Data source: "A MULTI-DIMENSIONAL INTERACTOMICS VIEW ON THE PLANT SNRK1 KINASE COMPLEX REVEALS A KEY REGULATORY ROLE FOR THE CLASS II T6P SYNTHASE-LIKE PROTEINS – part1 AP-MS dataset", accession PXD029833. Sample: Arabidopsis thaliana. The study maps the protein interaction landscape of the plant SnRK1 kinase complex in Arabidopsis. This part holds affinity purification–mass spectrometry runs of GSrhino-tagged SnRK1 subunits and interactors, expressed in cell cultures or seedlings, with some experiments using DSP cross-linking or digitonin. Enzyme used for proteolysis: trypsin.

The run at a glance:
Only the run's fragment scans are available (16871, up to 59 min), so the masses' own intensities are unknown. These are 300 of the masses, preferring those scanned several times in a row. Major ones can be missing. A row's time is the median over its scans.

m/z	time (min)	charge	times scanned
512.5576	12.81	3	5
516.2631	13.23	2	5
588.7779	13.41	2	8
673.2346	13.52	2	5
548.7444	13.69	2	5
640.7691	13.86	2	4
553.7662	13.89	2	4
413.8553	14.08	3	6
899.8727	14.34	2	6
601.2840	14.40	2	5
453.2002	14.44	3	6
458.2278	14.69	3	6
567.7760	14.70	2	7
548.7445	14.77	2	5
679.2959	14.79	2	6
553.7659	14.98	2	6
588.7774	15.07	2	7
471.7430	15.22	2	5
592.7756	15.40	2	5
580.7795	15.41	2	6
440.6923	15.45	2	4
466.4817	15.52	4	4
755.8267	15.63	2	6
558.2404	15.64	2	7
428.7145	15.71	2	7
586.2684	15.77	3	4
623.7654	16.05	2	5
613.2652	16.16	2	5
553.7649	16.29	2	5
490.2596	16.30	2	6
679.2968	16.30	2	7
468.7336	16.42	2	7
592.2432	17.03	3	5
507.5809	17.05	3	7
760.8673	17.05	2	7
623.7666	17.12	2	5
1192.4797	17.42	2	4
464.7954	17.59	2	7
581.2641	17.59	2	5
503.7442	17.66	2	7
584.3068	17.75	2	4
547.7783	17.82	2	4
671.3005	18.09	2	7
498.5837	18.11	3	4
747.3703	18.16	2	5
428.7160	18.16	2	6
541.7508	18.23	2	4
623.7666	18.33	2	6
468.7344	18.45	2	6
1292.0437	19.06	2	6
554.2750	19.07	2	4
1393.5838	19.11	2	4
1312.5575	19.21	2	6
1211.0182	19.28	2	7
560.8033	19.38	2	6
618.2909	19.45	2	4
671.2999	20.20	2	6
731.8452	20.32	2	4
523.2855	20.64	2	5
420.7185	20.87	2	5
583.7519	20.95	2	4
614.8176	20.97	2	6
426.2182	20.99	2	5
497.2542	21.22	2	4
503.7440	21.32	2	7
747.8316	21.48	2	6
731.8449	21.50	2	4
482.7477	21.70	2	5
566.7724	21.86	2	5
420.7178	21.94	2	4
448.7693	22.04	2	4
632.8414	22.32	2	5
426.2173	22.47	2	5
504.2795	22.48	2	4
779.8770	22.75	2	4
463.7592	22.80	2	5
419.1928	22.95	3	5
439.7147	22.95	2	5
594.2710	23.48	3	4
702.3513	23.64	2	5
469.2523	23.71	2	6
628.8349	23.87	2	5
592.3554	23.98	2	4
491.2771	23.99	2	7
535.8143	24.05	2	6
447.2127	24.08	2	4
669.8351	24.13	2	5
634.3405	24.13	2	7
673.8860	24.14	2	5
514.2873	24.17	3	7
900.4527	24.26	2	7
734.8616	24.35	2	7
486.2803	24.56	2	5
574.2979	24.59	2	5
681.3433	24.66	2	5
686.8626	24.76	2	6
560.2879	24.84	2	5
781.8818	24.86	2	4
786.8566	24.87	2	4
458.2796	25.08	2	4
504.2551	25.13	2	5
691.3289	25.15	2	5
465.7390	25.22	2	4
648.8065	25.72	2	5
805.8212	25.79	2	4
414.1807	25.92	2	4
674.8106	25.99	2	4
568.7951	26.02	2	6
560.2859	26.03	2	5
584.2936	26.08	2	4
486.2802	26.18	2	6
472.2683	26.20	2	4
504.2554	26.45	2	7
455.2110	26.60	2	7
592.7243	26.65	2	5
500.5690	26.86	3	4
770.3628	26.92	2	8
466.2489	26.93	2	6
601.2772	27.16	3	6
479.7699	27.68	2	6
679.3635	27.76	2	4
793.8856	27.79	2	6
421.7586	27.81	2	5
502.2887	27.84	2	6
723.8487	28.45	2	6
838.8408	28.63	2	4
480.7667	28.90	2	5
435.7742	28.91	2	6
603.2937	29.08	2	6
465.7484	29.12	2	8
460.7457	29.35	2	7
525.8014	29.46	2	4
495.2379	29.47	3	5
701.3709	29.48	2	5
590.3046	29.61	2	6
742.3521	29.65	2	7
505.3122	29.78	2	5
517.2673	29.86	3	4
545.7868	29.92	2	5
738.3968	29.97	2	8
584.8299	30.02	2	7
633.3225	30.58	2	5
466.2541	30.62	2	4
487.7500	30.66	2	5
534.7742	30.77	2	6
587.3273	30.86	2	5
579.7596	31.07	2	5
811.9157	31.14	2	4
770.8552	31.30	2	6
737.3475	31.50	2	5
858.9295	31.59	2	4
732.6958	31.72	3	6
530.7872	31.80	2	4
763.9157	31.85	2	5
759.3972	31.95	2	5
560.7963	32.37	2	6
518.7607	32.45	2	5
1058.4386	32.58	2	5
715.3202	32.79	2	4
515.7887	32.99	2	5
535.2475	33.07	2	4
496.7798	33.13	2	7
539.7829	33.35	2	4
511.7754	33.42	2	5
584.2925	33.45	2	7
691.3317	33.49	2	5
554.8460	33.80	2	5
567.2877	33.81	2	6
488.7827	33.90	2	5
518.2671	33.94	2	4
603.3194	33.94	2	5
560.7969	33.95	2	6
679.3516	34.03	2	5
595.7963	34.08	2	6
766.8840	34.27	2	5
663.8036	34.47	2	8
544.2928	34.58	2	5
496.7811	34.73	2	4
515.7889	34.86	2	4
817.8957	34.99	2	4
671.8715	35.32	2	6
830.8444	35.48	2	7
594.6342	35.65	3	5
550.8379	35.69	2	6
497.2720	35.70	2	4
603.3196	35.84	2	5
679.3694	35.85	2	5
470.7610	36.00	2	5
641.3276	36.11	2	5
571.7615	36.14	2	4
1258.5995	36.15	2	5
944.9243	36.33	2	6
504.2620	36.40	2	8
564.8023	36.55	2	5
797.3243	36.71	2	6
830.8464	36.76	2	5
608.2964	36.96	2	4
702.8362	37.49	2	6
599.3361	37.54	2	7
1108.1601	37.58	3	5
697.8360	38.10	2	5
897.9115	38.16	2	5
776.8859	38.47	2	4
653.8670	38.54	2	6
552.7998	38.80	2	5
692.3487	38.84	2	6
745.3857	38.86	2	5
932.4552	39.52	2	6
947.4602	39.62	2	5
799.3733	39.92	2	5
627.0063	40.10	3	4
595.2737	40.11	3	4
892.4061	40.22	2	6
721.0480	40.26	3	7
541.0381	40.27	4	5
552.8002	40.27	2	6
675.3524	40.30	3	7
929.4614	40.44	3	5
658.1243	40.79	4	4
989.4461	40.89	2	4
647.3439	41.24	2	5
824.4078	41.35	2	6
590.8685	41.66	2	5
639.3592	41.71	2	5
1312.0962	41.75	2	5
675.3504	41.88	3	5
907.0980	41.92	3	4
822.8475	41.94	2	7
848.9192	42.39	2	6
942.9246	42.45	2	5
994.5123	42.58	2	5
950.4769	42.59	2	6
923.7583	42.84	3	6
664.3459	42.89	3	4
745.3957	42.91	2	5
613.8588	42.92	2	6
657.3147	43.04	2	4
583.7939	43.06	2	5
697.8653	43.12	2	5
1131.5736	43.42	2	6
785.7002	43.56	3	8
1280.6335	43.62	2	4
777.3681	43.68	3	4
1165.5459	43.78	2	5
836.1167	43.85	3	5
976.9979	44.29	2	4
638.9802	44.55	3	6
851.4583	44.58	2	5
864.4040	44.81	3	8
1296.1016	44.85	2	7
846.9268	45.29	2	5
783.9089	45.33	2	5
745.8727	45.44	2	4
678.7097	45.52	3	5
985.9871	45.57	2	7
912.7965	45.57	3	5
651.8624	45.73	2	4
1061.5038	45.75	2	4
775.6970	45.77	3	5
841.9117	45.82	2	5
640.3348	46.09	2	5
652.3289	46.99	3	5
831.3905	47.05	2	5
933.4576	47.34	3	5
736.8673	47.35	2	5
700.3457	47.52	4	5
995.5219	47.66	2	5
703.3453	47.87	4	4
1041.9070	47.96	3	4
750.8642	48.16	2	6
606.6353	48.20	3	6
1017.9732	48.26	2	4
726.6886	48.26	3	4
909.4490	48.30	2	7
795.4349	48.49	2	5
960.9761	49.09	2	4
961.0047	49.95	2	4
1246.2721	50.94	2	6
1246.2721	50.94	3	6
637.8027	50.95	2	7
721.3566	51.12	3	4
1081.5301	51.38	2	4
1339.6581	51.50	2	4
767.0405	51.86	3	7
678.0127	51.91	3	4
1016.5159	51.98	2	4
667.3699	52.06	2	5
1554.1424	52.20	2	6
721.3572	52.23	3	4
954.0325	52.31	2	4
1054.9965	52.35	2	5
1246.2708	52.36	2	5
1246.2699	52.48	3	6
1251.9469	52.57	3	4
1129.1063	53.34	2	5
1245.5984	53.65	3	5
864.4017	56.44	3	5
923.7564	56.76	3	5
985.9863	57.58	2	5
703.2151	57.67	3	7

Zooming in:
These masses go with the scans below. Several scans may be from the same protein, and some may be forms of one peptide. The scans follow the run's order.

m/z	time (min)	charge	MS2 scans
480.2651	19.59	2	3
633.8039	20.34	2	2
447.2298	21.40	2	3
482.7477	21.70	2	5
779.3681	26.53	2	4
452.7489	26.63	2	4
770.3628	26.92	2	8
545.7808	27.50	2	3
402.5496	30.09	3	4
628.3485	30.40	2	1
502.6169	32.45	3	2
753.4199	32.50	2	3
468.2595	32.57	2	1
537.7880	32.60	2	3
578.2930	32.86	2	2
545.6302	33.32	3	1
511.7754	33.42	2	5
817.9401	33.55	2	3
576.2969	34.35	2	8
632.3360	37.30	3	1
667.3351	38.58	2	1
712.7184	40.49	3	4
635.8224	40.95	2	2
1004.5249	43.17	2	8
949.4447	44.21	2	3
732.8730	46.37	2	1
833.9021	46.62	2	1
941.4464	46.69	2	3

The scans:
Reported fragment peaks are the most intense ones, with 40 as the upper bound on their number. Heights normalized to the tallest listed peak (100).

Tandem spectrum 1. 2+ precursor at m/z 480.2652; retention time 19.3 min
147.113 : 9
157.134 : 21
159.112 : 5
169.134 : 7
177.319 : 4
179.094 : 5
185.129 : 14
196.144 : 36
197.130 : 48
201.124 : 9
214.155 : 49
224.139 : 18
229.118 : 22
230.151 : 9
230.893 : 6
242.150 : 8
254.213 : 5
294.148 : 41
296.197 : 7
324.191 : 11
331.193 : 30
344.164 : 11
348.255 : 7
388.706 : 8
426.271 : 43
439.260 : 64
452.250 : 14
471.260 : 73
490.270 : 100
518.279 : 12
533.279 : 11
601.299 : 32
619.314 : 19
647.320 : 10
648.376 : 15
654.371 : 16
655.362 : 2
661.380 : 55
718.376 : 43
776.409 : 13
Top candidate: QIVEPVM[Oxidation]K (prob. 0.99)
Protein: Probable alpha,alpha-trehalose-phosphate synthase [UDP-forming] 7 (TPS7, Q9LMI0)
Matched peaks: 147.11 = y(1), 169.13 = int(PV-CO), 197.13 = int(PV), 201.12 = int(VE-CO), 214.16 = a(2), 224.14 = b(2)-H2O, 229.12 = int(VE), 230.15 = y(2)-CH4SO, 242.15 = b(2), 294.15 = y(2), 324.19 = b(3)-NH3, 344.16 = int(PVM[Oxidation]), 426.27 = y(4)-CH4SO, 452.25 = b(4)-H2O, 471.26 = precursor-H2O^2, 490.27 = y(4), 601.30 = y(5)-H2O, 619.31 = y(5), 648.38 = b(6)-H2O, 718.38 = y(6)

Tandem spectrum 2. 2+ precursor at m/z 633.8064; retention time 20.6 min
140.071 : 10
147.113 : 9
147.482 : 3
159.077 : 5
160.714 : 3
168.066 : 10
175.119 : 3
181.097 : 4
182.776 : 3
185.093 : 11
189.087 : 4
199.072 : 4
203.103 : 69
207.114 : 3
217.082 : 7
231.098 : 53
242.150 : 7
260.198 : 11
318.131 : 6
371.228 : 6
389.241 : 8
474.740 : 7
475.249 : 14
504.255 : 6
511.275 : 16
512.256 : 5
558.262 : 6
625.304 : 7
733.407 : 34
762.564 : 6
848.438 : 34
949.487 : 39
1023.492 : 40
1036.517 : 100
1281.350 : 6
Top candidate: TESTDGSSIEIK (prob. 0.99)
Protein: Probable alpha,alpha-trehalose-phosphate synthase [UDP-forming] 7 (TPS7, Q9LMI0)
Matched peaks: 147.11 = y(1), 189.09 = int(ST), 199.07 = int(ES-H2O), 203.10 = a(2), 217.08 = int(ES), 231.10 = b(2), 260.20 = y(2), 318.13 = b(3), 371.23 = y(3)-H2O, 389.24 = y(3), 475.25 = y(9)^2, 733.41 = y(7), 848.44 = y(8), 949.49 = y(9), 1036.52 = y(10)

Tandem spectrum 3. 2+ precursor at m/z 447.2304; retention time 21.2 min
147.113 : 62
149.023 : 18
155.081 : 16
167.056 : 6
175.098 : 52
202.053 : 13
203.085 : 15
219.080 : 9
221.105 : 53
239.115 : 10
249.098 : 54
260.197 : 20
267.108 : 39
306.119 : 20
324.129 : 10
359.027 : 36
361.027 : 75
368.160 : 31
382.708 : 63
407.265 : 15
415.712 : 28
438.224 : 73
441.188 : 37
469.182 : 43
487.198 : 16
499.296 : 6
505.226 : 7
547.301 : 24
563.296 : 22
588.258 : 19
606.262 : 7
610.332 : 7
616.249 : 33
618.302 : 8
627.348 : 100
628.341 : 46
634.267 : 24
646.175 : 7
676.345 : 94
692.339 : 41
Top candidate: EHGYFLK (prob. 0.99)
Protein: Probable alpha,alpha-trehalose-phosphate synthase [UDP-forming] 7 (TPS7, Q9LMI0)
Matched peaks: 147.11 = y(1), 239.12 = a(2), 249.10 = b(2)-H2O, 260.20 = y(2), 267.11 = b(2), 306.12 = b(3)-H2O, 324.13 = b(3), 368.16 = int(GYF), 382.71 = y(6)^2, 407.27 = y(3), 438.22 = precursor-H2O^2, 469.18 = b(4)-H2O, 487.20 = b(4), 610.33 = y(5)-NH3, 616.25 = b(5)-H2O, 627.35 = y(5), 634.27 = b(5)

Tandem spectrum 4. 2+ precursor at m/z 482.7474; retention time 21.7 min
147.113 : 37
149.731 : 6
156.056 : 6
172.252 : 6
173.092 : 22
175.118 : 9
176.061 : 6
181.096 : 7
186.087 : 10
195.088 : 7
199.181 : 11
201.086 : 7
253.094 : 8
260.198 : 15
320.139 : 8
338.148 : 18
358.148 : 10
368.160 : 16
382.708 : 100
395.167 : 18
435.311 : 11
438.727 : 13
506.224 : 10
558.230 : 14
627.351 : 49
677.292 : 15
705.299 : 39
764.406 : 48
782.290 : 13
Against scan 3, this peptide measures about 71.03 Da heavier. Shared peaks include that scan's y(1), y(2), y(5) and y(6)^2. Shifted by that mass: that scan's b(2) to 338.15 (b(3) here), b(3) to 395.17 (b(4) here), b(4) to 558.23 (b(5) here), b(5) to 705.30 (b(6) here).
Top candidate: AEHGYFLK (prob. 0.99)
Protein: Probable alpha,alpha-trehalose-phosphate synthase [UDP-forming] 7 (TPS7, Q9LMI0)
Matched peaks: 147.11 = y(1), 173.09 = a(2), 195.09 = int(HG), 201.09 = b(2), 260.20 = y(2), 320.14 = b(3)-H2O, 338.15 = b(3), 358.15 = int(HGY), 368.16 = int(GYF), 382.71 = y(6)^2, 395.17 = b(4), 558.23 = b(5), 627.35 = y(5), 705.30 = b(6), 764.41 = y(6)

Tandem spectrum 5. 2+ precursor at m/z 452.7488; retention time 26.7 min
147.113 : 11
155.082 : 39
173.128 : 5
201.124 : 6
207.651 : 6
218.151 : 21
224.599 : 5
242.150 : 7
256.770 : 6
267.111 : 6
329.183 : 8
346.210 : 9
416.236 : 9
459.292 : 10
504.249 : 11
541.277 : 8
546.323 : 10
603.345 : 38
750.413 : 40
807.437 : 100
Top candidate: PGFGSLQAK (prob. 0.99)
Protein: Probable alpha,alpha-trehalose-phosphate synthase [UDP-forming] 7 (TPS7, Q9LMI0)
Matched peaks: 147.11 = y(1), 155.08 = b(2), 201.12 = y(2)-NH3, 218.15 = y(2), 242.15 = int(LQ), 329.18 = y(3)-NH3, 346.21 = y(3), 459.29 = y(4), 541.28 = b(6)-H2O, 546.32 = y(5), 603.35 = y(6), 750.41 = y(7), 807.44 = y(8)

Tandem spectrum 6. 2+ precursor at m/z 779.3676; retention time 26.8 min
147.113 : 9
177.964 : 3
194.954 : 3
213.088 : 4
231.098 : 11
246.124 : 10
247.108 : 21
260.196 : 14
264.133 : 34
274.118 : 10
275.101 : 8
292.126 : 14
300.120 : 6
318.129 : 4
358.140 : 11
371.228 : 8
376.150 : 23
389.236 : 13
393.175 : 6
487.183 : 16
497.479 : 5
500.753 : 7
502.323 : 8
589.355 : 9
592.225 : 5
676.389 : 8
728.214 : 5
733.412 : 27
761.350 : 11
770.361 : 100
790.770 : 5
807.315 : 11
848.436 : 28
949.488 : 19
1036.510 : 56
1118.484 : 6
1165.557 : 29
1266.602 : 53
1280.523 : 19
Compared with scan 2, this peptide measures about 291.12 Da heavier. Recurring here: scan 2's y(1), y(2), y(3), y(7), y(8), y(9) and y(10).
Top candidate: QYTESTDGSSIEIK (prob. 0.99)
Protein: Probable alpha,alpha-trehalose-phosphate synthase [UDP-forming] 7 (TPS7, Q9LMI0)
Matched peaks: 147.11 = y(1), 213.09 = int(TE-H2O), 231.10 = int(TE), 260.20 = y(2), 264.13 = a(2), 274.12 = b(2)-H2O, 275.10 = b(2)-NH3, 292.13 = b(2), 300.12 = int(TES-H2O), 318.13 = int(TES), 371.23 = y(3)-H2O, 376.15 = b(3)-NH3, 389.24 = y(3), 393.18 = b(3), 502.32 = y(4), 589.36 = y(5), 592.23 = b(5)-NH3, 676.39 = y(6), 733.41 = y(7), 770.36 = precursor-H2O^2, 807.32 = b(7)-H2O, 848.44 = y(8), 949.49 = y(9), 1036.51 = y(10), 1165.56 = y(11), 1266.60 = y(12), 1280.52 = b(12)-H2O

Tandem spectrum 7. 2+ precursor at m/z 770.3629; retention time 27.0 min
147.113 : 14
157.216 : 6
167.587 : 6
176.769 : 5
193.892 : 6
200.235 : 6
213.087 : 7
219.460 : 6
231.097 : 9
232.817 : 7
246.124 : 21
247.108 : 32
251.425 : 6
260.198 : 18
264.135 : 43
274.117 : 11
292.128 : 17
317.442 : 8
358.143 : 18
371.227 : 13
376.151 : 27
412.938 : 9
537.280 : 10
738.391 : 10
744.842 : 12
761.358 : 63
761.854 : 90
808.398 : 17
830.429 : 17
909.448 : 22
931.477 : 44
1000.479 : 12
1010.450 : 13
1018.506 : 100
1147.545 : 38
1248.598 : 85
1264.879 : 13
Top candidate: QYTESTD[Dehydrated]GSSIEIK (prob. 0.35); or QYTESTDGSSIE[Dehydrated]IK (prob. 0.25); or QYTESTDGS[Dehydrated]SIEIK (prob. 0.15); or QYTESTDGSS[Dehydrated]IEIK (prob. 0.15)
Protein: Probable alpha,alpha-trehalose-phosphate synthase [UDP-forming] 7 (TPS7, Q9LMI0)
Matched peaks, assuming the first: 147.11 = y(1), 213.09 = int(TE-H2O), 231.10 = int(TE), 260.20 = y(2), 264.14 = a(2), 274.12 = b(2)-H2O, 292.13 = b(2), 371.23 = y(3)-H2O, 376.15 = b(3)-NH3, 761.36 = precursor-H2O^2, 761.85 = precursor-NH3^2, 830.43 = y(8), 931.48 = y(9), 1000.48 = y(10)-H2O, 1018.51 = y(10), 1147.55 = y(11), 1248.60 = y(12)

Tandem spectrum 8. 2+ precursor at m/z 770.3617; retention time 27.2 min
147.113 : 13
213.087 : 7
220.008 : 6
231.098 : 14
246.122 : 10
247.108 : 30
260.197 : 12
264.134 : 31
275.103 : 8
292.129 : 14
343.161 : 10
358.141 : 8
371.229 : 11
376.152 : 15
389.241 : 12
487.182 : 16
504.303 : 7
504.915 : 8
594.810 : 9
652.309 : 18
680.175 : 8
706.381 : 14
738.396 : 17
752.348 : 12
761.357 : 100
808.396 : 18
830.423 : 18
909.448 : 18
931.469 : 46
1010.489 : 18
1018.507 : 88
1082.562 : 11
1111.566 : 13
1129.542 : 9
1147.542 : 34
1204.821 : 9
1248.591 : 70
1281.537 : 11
Top candidate: QYTESTD[Dehydrated]GSSIEIK (prob. 0.45); or QYTESTDGS[Dehydrated]SIEIK (prob. 0.20); or QYTESTDGSS[Dehydrated]IEIK (prob. 0.20)
Protein: Probable alpha,alpha-trehalose-phosphate synthase [UDP-forming] 7 (TPS7, Q9LMI0)
Matched peaks, assuming the first: 147.11 = y(1), 213.09 = int(TE-H2O), 231.10 = int(TE), 260.20 = y(2), 264.13 = a(2), 275.10 = b(2)-NH3, 292.13 = b(2), 371.23 = y(3)-H2O, 376.15 = b(3)-NH3, 389.24 = y(3), 761.36 = precursor-H2O^2, 830.42 = y(8), 931.47 = y(9), 1018.51 = y(10), 1129.54 = y(11)-H2O, 1147.54 = y(11), 1248.59 = y(12)

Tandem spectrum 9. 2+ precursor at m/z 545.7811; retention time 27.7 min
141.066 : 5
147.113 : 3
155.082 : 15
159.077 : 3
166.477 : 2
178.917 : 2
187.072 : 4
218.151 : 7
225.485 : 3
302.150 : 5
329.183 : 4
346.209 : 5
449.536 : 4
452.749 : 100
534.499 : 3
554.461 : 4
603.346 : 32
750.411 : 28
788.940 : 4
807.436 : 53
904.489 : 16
Against scan 5, this peptide measures about 186.06 Da heavier. The peaks in common include that scan's y(1), y(2), y(3), y(6), y(7) and y(8).
Top candidate: ADPGFGSLQAK (prob. 0.99)
Protein: Probable alpha,alpha-trehalose-phosphate synthase [UDP-forming] 7 (TPS7, Q9LMI0)
Matched peaks: 147.11 = y(1), 155.08 = int(PG), 159.08 = a(2), 187.07 = b(2), 218.15 = y(2), 302.15 = int(PGF), 329.18 = y(3)-NH3, 346.21 = y(3), 452.75 = y(9)^2, 603.35 = y(6), 750.41 = y(7), 807.44 = y(8), 904.49 = y(9)

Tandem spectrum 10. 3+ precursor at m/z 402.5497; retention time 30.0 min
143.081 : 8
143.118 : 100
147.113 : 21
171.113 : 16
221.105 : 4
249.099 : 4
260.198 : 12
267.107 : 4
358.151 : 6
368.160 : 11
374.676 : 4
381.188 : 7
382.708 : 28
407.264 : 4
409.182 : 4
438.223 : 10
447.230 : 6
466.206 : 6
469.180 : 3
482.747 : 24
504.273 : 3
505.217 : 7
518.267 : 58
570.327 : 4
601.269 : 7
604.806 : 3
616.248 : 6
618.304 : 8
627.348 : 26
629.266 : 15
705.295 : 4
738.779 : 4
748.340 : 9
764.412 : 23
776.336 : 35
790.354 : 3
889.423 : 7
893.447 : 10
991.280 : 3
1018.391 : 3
Relative to scan 4, the neutral mass is about 241.15 Da heavier. Recurring here: scan 4's y(1), y(2), y(5), y(6) and y(6)^2.
Top candidate: GIAAEHGYFLK (prob. 0.99)
Protein: Probable alpha,alpha-trehalose-phosphate synthase [UDP-forming] 7 (TPS7, Q9LMI0)
Matched peaks: 143.08 = int(AA), 143.12 = a(2), 147.11 = y(1), 171.11 = b(2), 249.10 = int(EH-H2O), 260.20 = y(2), 267.11 = int(EH), 358.15 = int(HGY), 368.16 = int(GYF), 382.71 = y(6)^2, 407.26 = y(3), 409.18 = int(AAEH), 438.22 = y(7)-H2O^2, 447.23 = y(7)^2, 482.75 = y(8)^2, 505.22 = int(HGYF), 518.27 = y(9)^2, 570.33 = y(4), 618.30 = b(7)-H2O, 627.35 = y(5), 764.41 = y(6), 893.45 = y(7)

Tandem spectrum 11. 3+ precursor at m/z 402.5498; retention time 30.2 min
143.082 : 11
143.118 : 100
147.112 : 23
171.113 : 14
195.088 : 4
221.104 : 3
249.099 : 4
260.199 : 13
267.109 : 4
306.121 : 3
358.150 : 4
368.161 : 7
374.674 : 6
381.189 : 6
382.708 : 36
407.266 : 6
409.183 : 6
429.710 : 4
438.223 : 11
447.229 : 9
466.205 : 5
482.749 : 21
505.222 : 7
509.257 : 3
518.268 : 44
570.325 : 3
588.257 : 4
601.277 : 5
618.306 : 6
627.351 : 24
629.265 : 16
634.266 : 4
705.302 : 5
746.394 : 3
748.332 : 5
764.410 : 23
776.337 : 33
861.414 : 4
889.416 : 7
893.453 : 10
The same precursor as scan 10 and at about the same time. Recurring here: that scan's y(4), y(5), y(6), y(6)^2, y(7), y(7)^2, y(8)^2 and y(9)^2.
Top candidate: GIAAEHGYFLK (prob. 0.99)
Protein: Probable alpha,alpha-trehalose-phosphate synthase [UDP-forming] 7 (TPS7, Q9LMI0)
Matched peaks: 143.08 = int(AA), 143.12 = a(2), 147.11 = y(1), 171.11 = b(2), 195.09 = int(HG), 249.10 = int(EH-H2O), 260.20 = y(2), 267.11 = int(EH), 358.15 = int(HGY), 368.16 = int(GYF), 382.71 = y(6)^2, 407.27 = y(3), 409.18 = int(AAEH), 438.22 = y(7)-H2O^2, 447.23 = y(7)^2, 482.75 = y(8)^2, 505.22 = int(HGYF), 509.26 = y(9)-H2O^2, 518.27 = y(9)^2, 570.33 = y(4), 618.31 = b(7)-H2O, 627.35 = y(5), 764.41 = y(6), 893.45 = y(7)

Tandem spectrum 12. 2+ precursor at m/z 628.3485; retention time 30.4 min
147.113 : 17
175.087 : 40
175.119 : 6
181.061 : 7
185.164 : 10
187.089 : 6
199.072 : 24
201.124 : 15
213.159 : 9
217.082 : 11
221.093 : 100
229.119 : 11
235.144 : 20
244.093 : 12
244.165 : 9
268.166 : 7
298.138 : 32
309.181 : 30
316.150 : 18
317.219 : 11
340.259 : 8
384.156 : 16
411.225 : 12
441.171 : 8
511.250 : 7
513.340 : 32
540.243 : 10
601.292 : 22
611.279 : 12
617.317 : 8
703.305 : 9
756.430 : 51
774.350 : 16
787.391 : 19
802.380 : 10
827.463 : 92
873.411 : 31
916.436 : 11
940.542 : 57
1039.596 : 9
Top candidate: ESVLANEPVAVK (prob. 0.99)
Protein: Probable alpha,alpha-trehalose-phosphate synthase [UDP-forming] 7 (TPS7, Q9LMI0)
Matched peaks: 147.11 = y(1), 185.16 = int(VL-CO), 199.07 = b(2)-H2O, 213.16 = int(VL), 217.08 = b(2), 244.09 = int(NE), 268.17 = int(PVA), 298.14 = b(3)-H2O, 316.15 = b(3), 317.22 = y(3), 411.23 = b(4)-H2O, 513.34 = y(5), 756.43 = y(7), 827.46 = y(8), 940.54 = y(9)

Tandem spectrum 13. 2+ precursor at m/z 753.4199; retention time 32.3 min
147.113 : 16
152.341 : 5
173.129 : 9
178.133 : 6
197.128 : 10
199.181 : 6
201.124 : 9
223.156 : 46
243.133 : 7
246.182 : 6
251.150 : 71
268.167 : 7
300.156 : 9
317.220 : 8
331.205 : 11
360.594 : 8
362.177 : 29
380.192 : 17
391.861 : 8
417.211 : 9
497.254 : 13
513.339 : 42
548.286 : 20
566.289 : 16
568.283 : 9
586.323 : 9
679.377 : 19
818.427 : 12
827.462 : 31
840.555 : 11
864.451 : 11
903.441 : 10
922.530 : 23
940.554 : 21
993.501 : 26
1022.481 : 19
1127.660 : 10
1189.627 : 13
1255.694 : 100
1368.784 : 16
Compared with scan 12, the neutral mass is about 250.14 Da heavier. Recurring here: that scan's y(1), y(3), y(5), y(8) and y(9). Shifted by that mass: scan 12's b(3) to 566.29 (b(5) here).
Top candidate: HLESVLANEPVAVK (prob. 0.99)
Protein: Probable alpha,alpha-trehalose-phosphate synthase [UDP-forming] 7 (TPS7, Q9LMI0)
Matched peaks: 147.11 = y(1), 197.13 = int(PV), 223.16 = a(2), 243.13 = int(LE), 246.18 = y(2), 251.15 = b(2), 268.17 = int(PVA), 317.22 = y(3), 362.18 = b(3)-H2O, 380.19 = b(3), 497.25 = b(9)^2, 513.34 = y(5), 548.29 = b(5)-H2O, 566.29 = b(5), 679.38 = b(6), 827.46 = y(8), 864.45 = b(8), 922.53 = y(9)-H2O, 940.55 = y(9), 993.50 = b(9), 1189.63 = b(11), 1255.69 = y(12), 1368.78 = y(13)

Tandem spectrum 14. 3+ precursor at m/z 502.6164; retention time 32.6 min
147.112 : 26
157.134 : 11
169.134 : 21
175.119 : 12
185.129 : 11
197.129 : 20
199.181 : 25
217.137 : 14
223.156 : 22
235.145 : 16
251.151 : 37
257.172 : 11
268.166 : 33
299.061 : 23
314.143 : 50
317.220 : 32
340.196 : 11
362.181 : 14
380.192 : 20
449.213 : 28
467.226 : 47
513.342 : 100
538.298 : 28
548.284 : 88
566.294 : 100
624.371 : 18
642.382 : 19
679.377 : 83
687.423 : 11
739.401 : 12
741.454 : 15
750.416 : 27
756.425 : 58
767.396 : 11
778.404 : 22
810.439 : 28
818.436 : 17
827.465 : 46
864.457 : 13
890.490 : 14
Same neutral mass as scan 13, at another charge and at about the same time. The peaks in common include that scan's b(3), b(5), b(6), b(8), y(1), y(3), y(5) and y(8).
Top candidate: HLESVLANEPVAVK (prob. 0.99)
Protein: Probable alpha,alpha-trehalose-phosphate synthase [UDP-forming] 7 (TPS7, Q9LMI0)
Matched peaks: 147.11 = y(1), 157.13 = int(LA-CO), 169.13 = int(PV-CO), 185.13 = int(LA), 197.13 = int(PV), 223.16 = a(2), 251.15 = b(2), 257.17 = y(5)^2, 268.17 = int(PVA), 317.22 = y(3), 340.20 = b(6)^2, 362.18 = b(3)-H2O, 380.19 = b(3), 449.21 = b(4)-H2O, 467.23 = b(4), 513.34 = y(5), 538.30 = a(5), 548.28 = b(5)-H2O, 566.29 = b(5), 624.37 = y(6)-H2O, 642.38 = y(6), 679.38 = b(6), 739.40 = y(7)-NH3, 750.42 = b(7), 756.43 = y(7), 810.44 = y(8)-NH3, 827.47 = y(8), 864.46 = b(8)

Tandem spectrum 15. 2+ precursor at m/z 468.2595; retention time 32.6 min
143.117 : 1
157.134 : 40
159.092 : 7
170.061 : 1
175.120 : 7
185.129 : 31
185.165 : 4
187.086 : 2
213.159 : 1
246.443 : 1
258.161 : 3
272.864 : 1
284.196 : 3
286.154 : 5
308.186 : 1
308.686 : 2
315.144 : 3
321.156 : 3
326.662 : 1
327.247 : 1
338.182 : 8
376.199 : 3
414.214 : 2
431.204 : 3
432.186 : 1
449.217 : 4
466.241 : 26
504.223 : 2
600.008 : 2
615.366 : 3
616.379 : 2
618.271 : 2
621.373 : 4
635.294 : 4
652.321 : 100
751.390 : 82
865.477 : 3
Top candidate: ALVWQYR (prob. 0.99)
Protein: Probable alpha,alpha-trehalose-phosphate synthase [UDP-forming] 7 (TPS7, Q9LMI0)
Matched peaks: 157.13 = a(2), 159.09 = immonium W, 175.12 = y(1), 185.13 = b(2), 185.17 = int(LV-CO), 213.16 = int(LV), 258.16 = int(VW-CO), 284.20 = b(3), 286.15 = int(VW), 315.14 = int(WQ), 321.16 = y(2)-NH3, 326.66 = y(4)^2, 338.18 = y(2), 376.20 = y(5)^2, 414.21 = int(VWQ), 449.22 = y(3)-NH3, 466.24 = y(3), 635.29 = y(4)-NH3, 652.32 = y(4), 751.39 = y(5)

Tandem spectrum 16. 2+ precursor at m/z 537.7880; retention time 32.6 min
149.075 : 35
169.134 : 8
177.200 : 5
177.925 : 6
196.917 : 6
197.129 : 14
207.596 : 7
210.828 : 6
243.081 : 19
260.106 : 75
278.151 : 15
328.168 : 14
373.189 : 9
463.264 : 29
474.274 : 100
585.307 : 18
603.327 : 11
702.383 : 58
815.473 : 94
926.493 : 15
Top candidate: MQIVEPVMK (prob. 0.99)
Protein: Probable alpha,alpha-trehalose-phosphate synthase [UDP-forming] 7 (TPS7, Q9LMI0)
Matched peaks: 169.13 = int(PV-CO), 197.13 = int(PV), 243.08 = b(2)-NH3, 260.11 = b(2), 278.15 = y(2), 328.17 = int(PVM), 373.19 = b(3), 463.26 = y(8)-H2O^2, 474.27 = y(4), 585.31 = y(5)-H2O, 702.38 = y(6), 815.47 = y(7), 926.49 = y(8)-NH3

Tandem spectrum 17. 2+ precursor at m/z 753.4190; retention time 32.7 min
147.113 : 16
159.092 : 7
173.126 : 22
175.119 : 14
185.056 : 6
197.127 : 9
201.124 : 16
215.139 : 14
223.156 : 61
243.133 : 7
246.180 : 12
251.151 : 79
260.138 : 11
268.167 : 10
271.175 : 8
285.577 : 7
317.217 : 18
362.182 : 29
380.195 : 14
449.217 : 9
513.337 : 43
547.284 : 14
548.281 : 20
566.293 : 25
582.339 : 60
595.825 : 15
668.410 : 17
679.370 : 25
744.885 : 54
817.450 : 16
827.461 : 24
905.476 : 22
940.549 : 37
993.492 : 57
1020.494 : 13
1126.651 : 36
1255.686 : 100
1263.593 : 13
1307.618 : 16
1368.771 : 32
Same precursor as scan 13 and at about the same time. Shared peaks include scan 13's y(1), y(2), y(3), y(5), y(8), y(9), y(12) and y(13).
Top candidate: HLESVLANEPVAVK (prob. 0.99)
Protein: Probable alpha,alpha-trehalose-phosphate synthase [UDP-forming] 7 (TPS7, Q9LMI0)
Matched peaks: 147.11 = y(1), 197.13 = int(PV), 215.14 = int(LE-CO), 223.16 = a(2), 243.13 = int(LE), 246.18 = y(2), 251.15 = b(2), 268.17 = int(PVA), 317.22 = y(3), 362.18 = b(3)-H2O, 380.20 = b(3), 449.22 = b(4)-H2O, 513.34 = y(5), 548.28 = b(5)-H2O, 566.29 = b(5), 679.37 = b(6), 827.46 = y(8), 940.55 = y(9), 993.49 = b(9), 1126.65 = y(11), 1255.69 = y(12), 1368.77 = y(13)

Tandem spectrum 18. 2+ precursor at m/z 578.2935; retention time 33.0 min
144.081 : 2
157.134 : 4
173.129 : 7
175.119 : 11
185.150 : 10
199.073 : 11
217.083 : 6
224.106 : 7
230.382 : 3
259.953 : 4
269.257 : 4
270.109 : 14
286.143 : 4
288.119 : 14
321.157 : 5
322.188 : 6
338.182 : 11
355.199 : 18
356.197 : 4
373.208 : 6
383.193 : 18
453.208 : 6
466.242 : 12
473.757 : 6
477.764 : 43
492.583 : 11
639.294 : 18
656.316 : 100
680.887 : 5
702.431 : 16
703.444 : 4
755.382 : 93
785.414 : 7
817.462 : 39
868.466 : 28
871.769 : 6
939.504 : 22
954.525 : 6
Compared with scan 15, this peptide measures about 220.07 Da heavier. Recurring here: scan 15's y(1), y(2) and y(3).
Top candidate: ESALVW[Trp->Kynurenin]QYR (prob. 0.90)
Protein: Probable alpha,alpha-trehalose-phosphate synthase [UDP-forming] 7 (TPS7, Q9LMI0)
Matched peaks: 175.12 = y(1), 199.07 = b(2)-H2O, 217.08 = b(2), 270.11 = b(3)-H2O, 288.12 = b(3), 321.16 = y(2)-NH3, 338.18 = y(2), 383.19 = b(4)-H2O, 466.24 = y(3), 639.29 = y(4)-NH3, 656.32 = y(4), 755.38 = y(5), 868.47 = y(6), 939.50 = y(7)

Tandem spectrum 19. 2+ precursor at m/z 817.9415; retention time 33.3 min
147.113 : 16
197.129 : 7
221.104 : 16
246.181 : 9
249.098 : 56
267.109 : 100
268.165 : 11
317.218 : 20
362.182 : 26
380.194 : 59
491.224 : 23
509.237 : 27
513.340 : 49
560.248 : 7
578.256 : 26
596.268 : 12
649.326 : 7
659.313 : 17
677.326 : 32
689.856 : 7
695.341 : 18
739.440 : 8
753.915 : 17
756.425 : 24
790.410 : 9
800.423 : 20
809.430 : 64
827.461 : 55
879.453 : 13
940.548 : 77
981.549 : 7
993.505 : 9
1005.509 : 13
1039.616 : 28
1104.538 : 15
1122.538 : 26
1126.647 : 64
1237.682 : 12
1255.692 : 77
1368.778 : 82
Compared with scan 14, this peptide measures about 129.04 Da heavier. The peaks in common include scan 14's y(1), y(3), y(5), y(7) and y(8). Moved by the same mass: scan 14's b(2) to 380.19 (b(3) here), b(3) to 509.24 (b(4) here), b(4) to 596.27 (b(5) here), b(5) to 695.34 (b(6) here), b(7) to 879.45 (b(8) here).
Top candidate: EHLESVLANEPVAVK (prob. 0.99)
Protein: Probable alpha,alpha-trehalose-phosphate synthase [UDP-forming] 7 (TPS7, Q9LMI0)
Matched peaks: 147.11 = y(1), 197.13 = int(PV), 246.18 = y(2), 249.10 = b(2)-H2O, 267.11 = b(2), 268.17 = int(PVA), 317.22 = y(3), 362.18 = b(3)-H2O, 380.19 = b(3), 491.22 = b(4)-H2O, 509.24 = b(4), 513.34 = y(5), 578.26 = b(5)-H2O, 596.27 = b(5), 677.33 = b(6)-H2O, 695.34 = b(6), 756.43 = y(7), 790.41 = b(7)-H2O, 809.43 = precursor-NH3^2, 827.46 = y(8), 879.45 = b(8), 940.55 = y(9), 993.51 = b(9), 1039.62 = y(10), 1104.54 = b(10)-H2O, 1122.54 = b(10), 1126.65 = y(11), 1237.68 = y(12)-H2O, 1255.69 = y(12), 1368.78 = y(13)

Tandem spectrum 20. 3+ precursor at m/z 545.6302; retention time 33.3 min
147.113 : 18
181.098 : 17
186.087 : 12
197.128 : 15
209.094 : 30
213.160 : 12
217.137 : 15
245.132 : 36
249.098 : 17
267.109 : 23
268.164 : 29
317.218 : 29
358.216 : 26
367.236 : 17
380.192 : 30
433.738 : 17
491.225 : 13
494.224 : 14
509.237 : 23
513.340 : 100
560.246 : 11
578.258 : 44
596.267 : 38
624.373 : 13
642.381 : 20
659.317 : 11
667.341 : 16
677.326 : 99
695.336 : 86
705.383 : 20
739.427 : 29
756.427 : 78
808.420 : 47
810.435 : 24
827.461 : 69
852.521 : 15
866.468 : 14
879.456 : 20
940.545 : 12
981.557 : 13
Same neutral mass as scan 19, at another charge and at about the same time. The peaks in common include scan 19's b(6), b(8), y(1), y(3), y(5), y(7), y(8) and y(9).
Top candidate: EHLESVLANEPVAVK (prob. 0.99)
Protein: Probable alpha,alpha-trehalose-phosphate synthase [UDP-forming] 7 (TPS7, Q9LMI0)
Matched peaks: 147.11 = y(1), 186.09 = int(AN), 197.13 = int(PV), 213.16 = int(VL), 249.10 = b(2)-H2O, 267.11 = b(2), 268.16 = int(PVA), 317.22 = y(3), 367.24 = int(PVAV), 380.19 = b(3), 491.23 = b(4)-H2O, 509.24 = b(4), 513.34 = y(5), 578.26 = b(5)-H2O, 596.27 = b(5), 624.37 = y(6)-H2O, 642.38 = y(6), 667.34 = a(6), 677.33 = b(6)-H2O, 695.34 = b(6), 756.43 = y(7), 808.42 = b(7), 810.44 = y(8)-NH3, 827.46 = y(8), 879.46 = b(8), 940.55 = y(9)

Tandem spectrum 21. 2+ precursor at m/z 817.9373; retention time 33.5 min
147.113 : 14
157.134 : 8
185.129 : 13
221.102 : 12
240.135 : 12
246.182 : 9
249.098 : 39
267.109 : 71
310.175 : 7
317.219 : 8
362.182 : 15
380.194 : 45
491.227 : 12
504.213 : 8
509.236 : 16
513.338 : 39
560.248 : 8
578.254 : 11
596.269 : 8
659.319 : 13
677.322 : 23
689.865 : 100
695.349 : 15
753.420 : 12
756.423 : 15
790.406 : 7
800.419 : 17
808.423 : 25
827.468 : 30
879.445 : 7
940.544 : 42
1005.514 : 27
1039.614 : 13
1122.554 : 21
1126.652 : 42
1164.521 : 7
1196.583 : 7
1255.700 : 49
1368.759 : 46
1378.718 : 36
The same precursor as scan 19 and at about the same time. Recurring here: scan 19's y(5), y(7), y(8), y(9), y(10), y(11), y(12) and y(13).
Top candidate: EHLESVLANEPVAVK (prob. 0.99)
Protein: Probable alpha,alpha-trehalose-phosphate synthase [UDP-forming] 7 (TPS7, Q9LMI0)
Matched peaks: 147.11 = y(1), 157.13 = int(LA-CO), 185.13 = int(LA), 246.18 = y(2), 249.10 = b(2)-H2O, 267.11 = b(2), 317.22 = y(3), 362.18 = b(3)-H2O, 380.19 = b(3), 491.23 = b(4)-H2O, 509.24 = b(4), 513.34 = y(5), 578.25 = b(5)-H2O, 596.27 = b(5), 677.32 = b(6)-H2O, 695.35 = b(6), 753.42 = y(14)^2, 756.42 = y(7), 790.41 = b(7)-H2O, 808.42 = b(7), 827.47 = y(8), 879.45 = b(8), 940.54 = y(9), 1039.61 = y(10), 1122.55 = b(10), 1126.65 = y(11), 1255.70 = y(12), 1368.76 = y(13)

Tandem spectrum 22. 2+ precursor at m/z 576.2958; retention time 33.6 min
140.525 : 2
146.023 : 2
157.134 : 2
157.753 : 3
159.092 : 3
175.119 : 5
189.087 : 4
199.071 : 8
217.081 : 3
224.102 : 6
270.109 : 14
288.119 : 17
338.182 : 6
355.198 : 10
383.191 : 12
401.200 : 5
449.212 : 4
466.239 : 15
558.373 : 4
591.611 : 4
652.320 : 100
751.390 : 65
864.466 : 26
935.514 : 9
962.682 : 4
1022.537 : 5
Relative to scan 18, this peptide measures about 4.00 Da lighter. The peaks in common include scan 18's b(2), b(3), y(1), y(2) and y(3). Shifted by that mass: scan 18's y(4) to 652.32, y(5) to 751.39, y(6) to 864.47, y(7) to 935.51.
Top candidate: ESALVWQYR (prob. 0.99)
Protein: Probable alpha,alpha-trehalose-phosphate synthase [UDP-forming] 7 (TPS7, Q9LMI0)
Matched peaks: 159.09 = immonium W, 175.12 = y(1), 189.09 = a(2), 199.07 = b(2)-H2O, 217.08 = b(2), 270.11 = b(3)-H2O, 288.12 = b(3), 338.18 = y(2), 383.19 = b(4)-H2O, 401.20 = b(4), 449.21 = y(3)-NH3, 466.24 = y(3), 652.32 = y(4), 751.39 = y(5), 864.47 = y(6), 935.51 = y(7), 1022.54 = y(8)

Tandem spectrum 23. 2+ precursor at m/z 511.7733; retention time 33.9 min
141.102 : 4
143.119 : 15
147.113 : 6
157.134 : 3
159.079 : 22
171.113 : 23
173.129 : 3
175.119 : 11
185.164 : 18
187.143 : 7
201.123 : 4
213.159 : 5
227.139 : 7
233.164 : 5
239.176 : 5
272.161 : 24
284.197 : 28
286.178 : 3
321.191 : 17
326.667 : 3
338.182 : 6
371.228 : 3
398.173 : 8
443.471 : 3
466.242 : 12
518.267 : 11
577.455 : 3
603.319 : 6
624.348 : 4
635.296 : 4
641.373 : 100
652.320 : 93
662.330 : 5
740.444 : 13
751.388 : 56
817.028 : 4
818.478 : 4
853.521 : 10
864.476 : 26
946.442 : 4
Compared with scan 15, the neutral mass is about 87.03 Da heavier. Recurring here: scan 15's y(1), y(2), y(3), y(4), y(4)^2 and y(5). Shifted by that mass: scan 15's b(2) to 272.16 (b(3) here), b(3) to 371.23 (b(4) here).
Top candidate: SALVWQYR (prob. 0.99)
Protein: Probable alpha,alpha-trehalose-phosphate synthase [UDP-forming] 7 (TPS7, Q9LMI0)
Matched peaks: 159.08 = b(2), 175.12 = y(1), 185.16 = int(LV-CO), 213.16 = int(LV), 272.16 = b(3), 284.20 = int(ALV), 326.67 = y(4)^2, 338.18 = y(2), 371.23 = b(4), 466.24 = y(3), 635.30 = y(4)-NH3, 652.32 = y(4), 751.39 = y(5), 864.48 = y(6)

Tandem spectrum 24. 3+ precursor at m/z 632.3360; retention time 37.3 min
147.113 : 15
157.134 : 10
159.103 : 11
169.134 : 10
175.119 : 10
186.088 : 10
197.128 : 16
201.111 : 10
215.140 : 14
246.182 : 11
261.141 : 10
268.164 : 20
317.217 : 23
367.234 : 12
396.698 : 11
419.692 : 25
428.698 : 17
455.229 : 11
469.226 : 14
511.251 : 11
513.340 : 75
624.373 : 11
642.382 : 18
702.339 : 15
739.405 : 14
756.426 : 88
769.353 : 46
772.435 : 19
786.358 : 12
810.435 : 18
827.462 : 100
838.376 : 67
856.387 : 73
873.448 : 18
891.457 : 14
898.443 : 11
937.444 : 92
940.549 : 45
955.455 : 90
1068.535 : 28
Compared with scan 20, the neutral mass is about 260.12 Da heavier. Recurring here: that scan's y(1), y(3), y(5), y(6), y(7), y(8) and y(9). Shifted by that mass: scan 20's b(4) to 769.35 (b(6) here), b(5) to 856.39 (b(7) here), b(6) to 955.46 (b(8) here), b(7) to 1068.54 (b(9) here).
Top candidate: M[Oxidation]LEHLESVLANEPVAVK (prob. 0.95)
Protein: Probable alpha,alpha-trehalose-phosphate synthase [UDP-forming] 7 (TPS7, Q9LMI0)
Matched peaks: 147.11 = y(1), 186.09 = int(AN), 197.13 = b(2)-CH4SO, 246.18 = y(2), 268.16 = int(PVA), 317.22 = y(3), 367.23 = int(PVAV), 419.69 = b(7)-H2O^2, 428.70 = b(7)^2, 469.23 = b(8)-H2O^2, 513.34 = y(5), 624.37 = y(6)-H2O, 642.38 = y(6), 739.41 = y(7)-NH3, 756.43 = y(7), 769.35 = b(6), 810.44 = y(8)-NH3, 827.46 = y(8), 838.38 = b(7)-H2O, 856.39 = b(7), 891.46 = b(8)-CH4SO, 937.44 = b(8)-H2O, 940.55 = y(9), 955.46 = b(8), 1068.54 = b(9)

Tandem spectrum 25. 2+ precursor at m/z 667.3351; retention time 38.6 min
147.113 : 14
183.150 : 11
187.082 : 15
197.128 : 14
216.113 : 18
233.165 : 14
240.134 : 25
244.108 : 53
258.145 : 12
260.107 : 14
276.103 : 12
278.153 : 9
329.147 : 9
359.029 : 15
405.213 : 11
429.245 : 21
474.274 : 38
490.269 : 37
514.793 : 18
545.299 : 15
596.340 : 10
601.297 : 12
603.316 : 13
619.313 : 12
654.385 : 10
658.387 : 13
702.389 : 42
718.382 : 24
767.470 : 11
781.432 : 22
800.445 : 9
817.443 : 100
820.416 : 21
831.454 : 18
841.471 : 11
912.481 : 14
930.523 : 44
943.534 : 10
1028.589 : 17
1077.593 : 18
Top candidate: GWMQIVEPVM[Oxidation]K (prob. 0.45); or GWM[Oxidation]QIVEPVMK (prob. 0.35); or GWMQIVEP[Oxidation]VMK (prob. 0.15)
Protein: Probable alpha,alpha-trehalose-phosphate synthase [UDP-forming] 7 (TPS7, Q9LMI0)
Matched peaks, assuming the first: 147.11 = y(1), 216.11 = a(2), 244.11 = b(2), 490.27 = y(4), 601.30 = y(5)-H2O, 619.31 = y(5), 654.39 = y(6)-CH4SO, 718.38 = y(6), 767.47 = y(7)-CH4SO

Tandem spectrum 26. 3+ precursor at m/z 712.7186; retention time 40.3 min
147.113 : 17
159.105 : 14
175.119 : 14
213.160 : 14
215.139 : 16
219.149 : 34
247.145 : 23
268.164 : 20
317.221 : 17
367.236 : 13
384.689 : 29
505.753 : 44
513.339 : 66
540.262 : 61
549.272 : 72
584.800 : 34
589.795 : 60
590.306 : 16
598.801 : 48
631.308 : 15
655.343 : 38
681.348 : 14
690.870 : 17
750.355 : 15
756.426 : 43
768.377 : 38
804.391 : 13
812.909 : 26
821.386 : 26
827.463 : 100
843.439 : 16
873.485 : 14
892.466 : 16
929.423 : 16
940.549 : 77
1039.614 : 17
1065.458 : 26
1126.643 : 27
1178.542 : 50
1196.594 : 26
Against scan 20, this peptide measures about 501.27 Da heavier. Shared peaks include that scan's y(1), y(3), y(5), y(7), y(8) and y(9). Moved by the same mass: that scan's b(2) to 768.38 (b(6) here), b(6) to 1196.59 (b(10) here).
Top candidate: KEMLEHLESVLANEPVAVK (prob. 0.99)
Protein: Probable alpha,alpha-trehalose-phosphate synthase [UDP-forming] 7 (TPS7, Q9LMI0)
Matched peaks: 147.11 = y(1), 213.16 = int(VL), 268.16 = int(PVA), 317.22 = y(3), 367.24 = int(PVAV), 384.69 = b(6)^2, 505.75 = b(8)^2, 513.34 = y(5), 540.26 = b(9)-H2O^2, 549.27 = b(9)^2, 589.80 = b(10)-H2O^2, 598.80 = b(10)^2, 631.31 = b(5), 655.34 = b(11)^2, 690.87 = b(12)^2, 750.36 = b(6)-H2O, 756.43 = y(7), 768.38 = b(6), 827.46 = y(8), 940.55 = y(9), 1039.61 = y(10), 1126.64 = y(11), 1196.59 = b(10)

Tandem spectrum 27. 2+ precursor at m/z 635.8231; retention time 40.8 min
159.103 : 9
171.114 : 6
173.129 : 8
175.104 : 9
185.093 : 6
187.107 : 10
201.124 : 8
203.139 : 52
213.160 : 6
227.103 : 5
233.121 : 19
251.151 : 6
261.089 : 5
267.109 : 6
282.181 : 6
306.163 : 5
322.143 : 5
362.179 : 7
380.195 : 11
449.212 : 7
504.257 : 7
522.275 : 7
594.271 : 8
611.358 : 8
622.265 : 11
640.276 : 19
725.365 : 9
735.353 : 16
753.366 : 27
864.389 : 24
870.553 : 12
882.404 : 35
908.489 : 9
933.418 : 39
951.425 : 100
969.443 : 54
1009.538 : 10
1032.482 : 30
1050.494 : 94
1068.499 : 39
Top candidate: EMLEHLESVLA (prob. 0.99)
Protein: Probable alpha,alpha-trehalose-phosphate synthase [UDP-forming] 7 (TPS7, Q9LMI0)
Matched peaks: 187.11 = int(SV), 203.14 = y(2), 213.16 = int(VL), 251.15 = int(HL), 261.09 = b(2), 267.11 = int(EH), 380.20 = int(LEH), 622.27 = b(5)-H2O, 640.28 = b(5), 725.37 = a(6), 735.35 = b(6)-H2O, 753.37 = b(6), 864.39 = b(7)-H2O, 882.40 = b(7), 951.43 = b(8)-H2O, 969.44 = b(8), 1050.49 = b(9)-H2O, 1068.50 = b(9)

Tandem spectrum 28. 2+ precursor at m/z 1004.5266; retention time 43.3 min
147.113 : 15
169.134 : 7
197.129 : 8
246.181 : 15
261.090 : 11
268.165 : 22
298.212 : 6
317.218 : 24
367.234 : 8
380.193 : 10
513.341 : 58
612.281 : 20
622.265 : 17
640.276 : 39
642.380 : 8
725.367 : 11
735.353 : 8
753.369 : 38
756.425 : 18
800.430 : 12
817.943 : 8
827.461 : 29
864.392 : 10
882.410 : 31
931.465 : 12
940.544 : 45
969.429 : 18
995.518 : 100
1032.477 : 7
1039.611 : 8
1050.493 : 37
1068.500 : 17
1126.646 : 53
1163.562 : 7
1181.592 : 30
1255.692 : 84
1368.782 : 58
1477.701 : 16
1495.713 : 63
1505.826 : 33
Relative to scan 26, this peptide measures about 128.10 Da lighter. Shared peaks include scan 26's y(1), y(3), y(5), y(7), y(8), y(9), y(10) and y(11). Moved by the same mass: scan 26's b(6) to 640.28 (b(5) here), b(10) to 1068.50 (b(9) here).
Top candidate: EMLEHLESVLANEPVAVK (prob. 0.99)
Protein: Probable alpha,alpha-trehalose-phosphate synthase [UDP-forming] 7 (TPS7, Q9LMI0)
Matched peaks: 147.11 = y(1), 169.13 = int(PV-CO), 197.13 = int(PV), 246.18 = y(2), 261.09 = b(2), 268.17 = int(PVA), 317.22 = y(3), 367.23 = int(PVAV), 380.19 = int(LEH), 513.34 = y(5), 612.28 = a(5), 622.27 = b(5)-H2O, 640.28 = b(5), 642.38 = y(6), 725.37 = a(6), 735.35 = b(6)-H2O, 753.37 = b(6), 756.43 = y(7), 817.94 = y(15)^2, 827.46 = y(8), 864.39 = b(7)-H2O, 882.41 = b(7), 931.47 = b(17)^2, 940.54 = y(9), 969.43 = b(8), 995.52 = precursor-H2O^2, 1039.61 = y(10), 1050.49 = b(9)-H2O, 1068.50 = b(9), 1126.65 = y(11), 1163.56 = b(10)-H2O, 1181.59 = b(10), 1255.69 = y(12), 1368.78 = y(13), 1477.70 = b(13)-H2O, 1495.71 = b(13), 1505.83 = y(14)

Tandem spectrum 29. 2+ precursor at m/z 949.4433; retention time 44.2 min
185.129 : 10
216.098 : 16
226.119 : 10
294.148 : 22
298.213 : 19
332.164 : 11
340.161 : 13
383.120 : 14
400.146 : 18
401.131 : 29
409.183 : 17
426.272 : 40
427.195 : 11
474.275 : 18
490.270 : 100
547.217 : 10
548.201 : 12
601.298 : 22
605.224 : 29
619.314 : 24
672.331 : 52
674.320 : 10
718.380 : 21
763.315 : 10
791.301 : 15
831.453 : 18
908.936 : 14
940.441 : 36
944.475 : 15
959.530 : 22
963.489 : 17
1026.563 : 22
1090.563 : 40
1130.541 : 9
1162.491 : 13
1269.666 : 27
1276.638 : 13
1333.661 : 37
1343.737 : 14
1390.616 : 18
Compared with scan 1, this peptide measures about 938.36 Da heavier. The peaks in common include scan 1's y(2), y(4), y(5) and y(6).
Top candidate: QSSDFGWMQIVEPVM[Oxidation]K (prob. 0.99)
Protein: Probable alpha,alpha-trehalose-phosphate synthase [UDP-forming] 7 (TPS7, Q9LMI0)
Matched peaks: 216.10 = b(2), 294.15 = y(2), 400.15 = b(4)-H2O, 401.13 = b(4)-NH3, 426.27 = y(4)-CH4SO, 490.27 = y(4), 547.22 = b(5)-H2O, 548.20 = b(5)-NH3, 601.30 = y(5)-H2O, 605.22 = b(6)-NH3, 619.31 = y(5), 718.38 = y(6), 791.30 = b(7)-NH3, 831.45 = y(7), 940.44 = precursor-H2O^2, 959.53 = y(8), 1026.56 = y(9)-CH4SO, 1090.56 = y(9), 1162.49 = b(10)-H2O, 1269.67 = y(11)-CH4SO, 1276.64 = y(10), 1333.66 = y(11), 1390.62 = b(12)-H2O

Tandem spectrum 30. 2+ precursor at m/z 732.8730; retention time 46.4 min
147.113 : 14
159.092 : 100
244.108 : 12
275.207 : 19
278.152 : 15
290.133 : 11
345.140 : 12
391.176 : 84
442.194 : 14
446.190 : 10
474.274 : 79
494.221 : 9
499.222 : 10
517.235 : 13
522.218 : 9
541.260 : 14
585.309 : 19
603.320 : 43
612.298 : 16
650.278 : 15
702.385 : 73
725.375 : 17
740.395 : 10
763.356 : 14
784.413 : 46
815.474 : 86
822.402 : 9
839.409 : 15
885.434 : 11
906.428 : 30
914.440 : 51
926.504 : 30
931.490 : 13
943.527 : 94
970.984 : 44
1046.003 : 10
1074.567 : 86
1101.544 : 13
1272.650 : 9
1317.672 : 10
Against scan 16, the neutral mass is about 390.17 Da heavier. Recurring here: scan 16's y(2), y(4), y(6) and y(7). Shifted by that mass: that scan's b(2) to 650.28 (b(5) here), b(3) to 763.36 (b(6) here).
Top candidate: FGWMQIVEPVMK (prob. 0.99)
Protein: Probable alpha,alpha-trehalose-phosphate synthase [UDP-forming] 7 (TPS7, Q9LMI0)
Matched peaks: 147.11 = y(1), 159.09 = immonium W, 244.11 = int(GW), 278.15 = y(2), 391.18 = b(3), 474.27 = y(4), 494.22 = a(4), 522.22 = b(4), 585.31 = y(5)-H2O, 603.32 = y(5), 650.28 = b(5), 702.39 = y(6), 763.36 = b(6), 815.47 = y(7), 926.50 = y(8)-NH3, 943.53 = y(8), 1074.57 = y(9), 1317.67 = y(11)

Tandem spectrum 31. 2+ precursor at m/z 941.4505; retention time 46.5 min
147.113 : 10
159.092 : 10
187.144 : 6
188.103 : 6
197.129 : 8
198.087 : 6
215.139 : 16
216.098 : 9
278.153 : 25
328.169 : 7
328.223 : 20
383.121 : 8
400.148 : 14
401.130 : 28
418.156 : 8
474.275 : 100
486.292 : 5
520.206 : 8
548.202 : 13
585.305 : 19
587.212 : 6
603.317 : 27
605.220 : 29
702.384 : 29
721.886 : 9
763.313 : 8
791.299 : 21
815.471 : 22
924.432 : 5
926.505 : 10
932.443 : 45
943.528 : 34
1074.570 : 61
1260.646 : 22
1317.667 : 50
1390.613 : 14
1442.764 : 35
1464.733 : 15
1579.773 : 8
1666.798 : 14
Relative to scan 29, this peptide measures about 15.99 Da lighter. Recurring here: scan 29's b(2). Moved by the same mass: that scan's y(4) to 474.28, y(5) to 603.32, y(6) to 702.38, y(7) to 815.47, y(8) to 943.53.
Top candidate: QSSDFGWMQIVEPVMK (prob. 0.99)
Protein: Probable alpha,alpha-trehalose-phosphate synthase [UDP-forming] 7 (TPS7, Q9LMI0)
Matched peaks: 147.11 = y(1), 159.09 = immonium W, 188.10 = a(2), 197.13 = int(PV), 198.09 = b(2)-H2O, 216.10 = b(2), 278.15 = y(2), 328.17 = int(PVM), 400.15 = b(4)-H2O, 401.13 = b(4)-NH3, 418.16 = b(4), 474.28 = y(4), 548.20 = b(5)-NH3, 585.31 = y(5)-H2O, 603.32 = y(5), 605.22 = b(6)-NH3, 702.38 = y(6), 791.30 = b(7)-NH3, 815.47 = y(7), 926.51 = y(8)-NH3, 932.44 = precursor-H2O^2, 943.53 = y(8), 1074.57 = y(9), 1260.65 = y(10), 1317.67 = y(11), 1390.61 = b(12)-H2O, 1464.73 = y(12), 1579.77 = y(13), 1666.80 = y(14)

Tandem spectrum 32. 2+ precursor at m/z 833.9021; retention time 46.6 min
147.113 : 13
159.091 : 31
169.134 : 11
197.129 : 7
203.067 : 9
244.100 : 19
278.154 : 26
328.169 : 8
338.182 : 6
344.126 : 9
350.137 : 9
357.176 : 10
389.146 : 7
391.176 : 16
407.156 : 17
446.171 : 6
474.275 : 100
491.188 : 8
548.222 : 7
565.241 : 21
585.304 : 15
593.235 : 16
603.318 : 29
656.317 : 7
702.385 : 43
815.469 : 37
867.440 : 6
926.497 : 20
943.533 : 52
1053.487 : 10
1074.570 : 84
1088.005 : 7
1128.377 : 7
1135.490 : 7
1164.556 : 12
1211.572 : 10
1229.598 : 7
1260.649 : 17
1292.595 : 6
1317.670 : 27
Compared with scan 30, the neutral mass is about 202.06 Da heavier. Shared peaks include scan 30's y(2), y(4), y(5), y(6), y(7), y(8), y(9) and y(11). Moved by the same mass: that scan's b(3) to 593.24 (b(5) here).
Top candidate: SDFGWMQIVEPVMK (prob. 0.99)
Protein: Probable alpha,alpha-trehalose-phosphate synthase [UDP-forming] 7 (TPS7, Q9LMI0)
Matched peaks: 147.11 = y(1), 159.09 = immonium W, 169.13 = int(PV-CO), 197.13 = int(PV), 203.07 = b(2), 278.15 = y(2), 328.17 = int(PVM), 350.14 = b(3), 389.15 = b(4)-H2O, 391.18 = int(FGW), 407.16 = b(4), 474.28 = y(4), 565.24 = a(5), 585.30 = y(5)-H2O, 593.24 = b(5), 603.32 = y(5), 702.39 = y(6), 815.47 = y(7), 926.50 = y(8)-NH3, 943.53 = y(8), 1074.57 = y(9), 1260.65 = y(10), 1317.67 = y(11)

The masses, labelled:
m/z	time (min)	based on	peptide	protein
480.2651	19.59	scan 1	QIVEPVM[Oxidation]K	TPS7
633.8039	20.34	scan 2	TESTDGSSIEIK	TPS7
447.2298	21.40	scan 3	EHGYFLK	TPS7
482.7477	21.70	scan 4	AEHGYFLK	TPS7
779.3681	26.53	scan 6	QYTESTDGSSIEIK	TPS7
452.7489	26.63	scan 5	PGFGSLQAK	TPS7
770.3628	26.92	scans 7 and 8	QYTESTD[Dehydrated]GSSIEIK (site uncertain)	TPS7
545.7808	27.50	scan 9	ADPGFGSLQAK	TPS7
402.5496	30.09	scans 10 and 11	GIAAEHGYFLK	TPS7
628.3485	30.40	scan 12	ESVLANEPVAVK	TPS7
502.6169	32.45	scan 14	HLESVLANEPVAVK	TPS7
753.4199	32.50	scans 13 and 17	HLESVLANEPVAVK	TPS7
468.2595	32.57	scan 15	ALVWQYR	TPS7
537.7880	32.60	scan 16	MQIVEPVMK	TPS7
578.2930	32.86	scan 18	ESALVW[Trp->Kynurenin]QYR	TPS7
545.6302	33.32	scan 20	EHLESVLANEPVAVK	TPS7
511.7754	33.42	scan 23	SALVWQYR	TPS7
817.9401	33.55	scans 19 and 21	EHLESVLANEPVAVK	TPS7
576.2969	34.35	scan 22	ESALVWQYR	TPS7
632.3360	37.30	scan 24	M[Oxidation]LEHLESVLANEPVAVK	TPS7
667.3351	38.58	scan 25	GWMQIVEPVM[Oxidation]K (site uncertain)	TPS7
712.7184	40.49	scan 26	KEMLEHLESVLANEPVAVK	TPS7
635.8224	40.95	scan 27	EMLEHLESVLA	TPS7
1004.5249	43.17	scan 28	EMLEHLESVLANEPVAVK	TPS7
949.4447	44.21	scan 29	QSSDFGWMQIVEPVM[Oxidation]K	TPS7
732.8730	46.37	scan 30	FGWMQIVEPVMK	TPS7
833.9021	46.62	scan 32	SDFGWMQIVEPVMK	TPS7
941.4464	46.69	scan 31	QSSDFGWMQIVEPVMK	TPS7

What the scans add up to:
- Scans 1, 2, 3, 4, 5, 6, 7, 8, 9, 10, 11, 12, 13, 14, 15, 16, 17, 18, 19, 20, 21, 22, 23, 24, 25, 26, 27, 28, 29, 30, 31 and 32: 23 peptides of Probable alpha,alpha-trehalose-phosphate synthase [UDP-forming] 7 (TPS7, Q9LMI0). These scans cover residues 647-657, 669-707 and 709-737 of its 851 residues.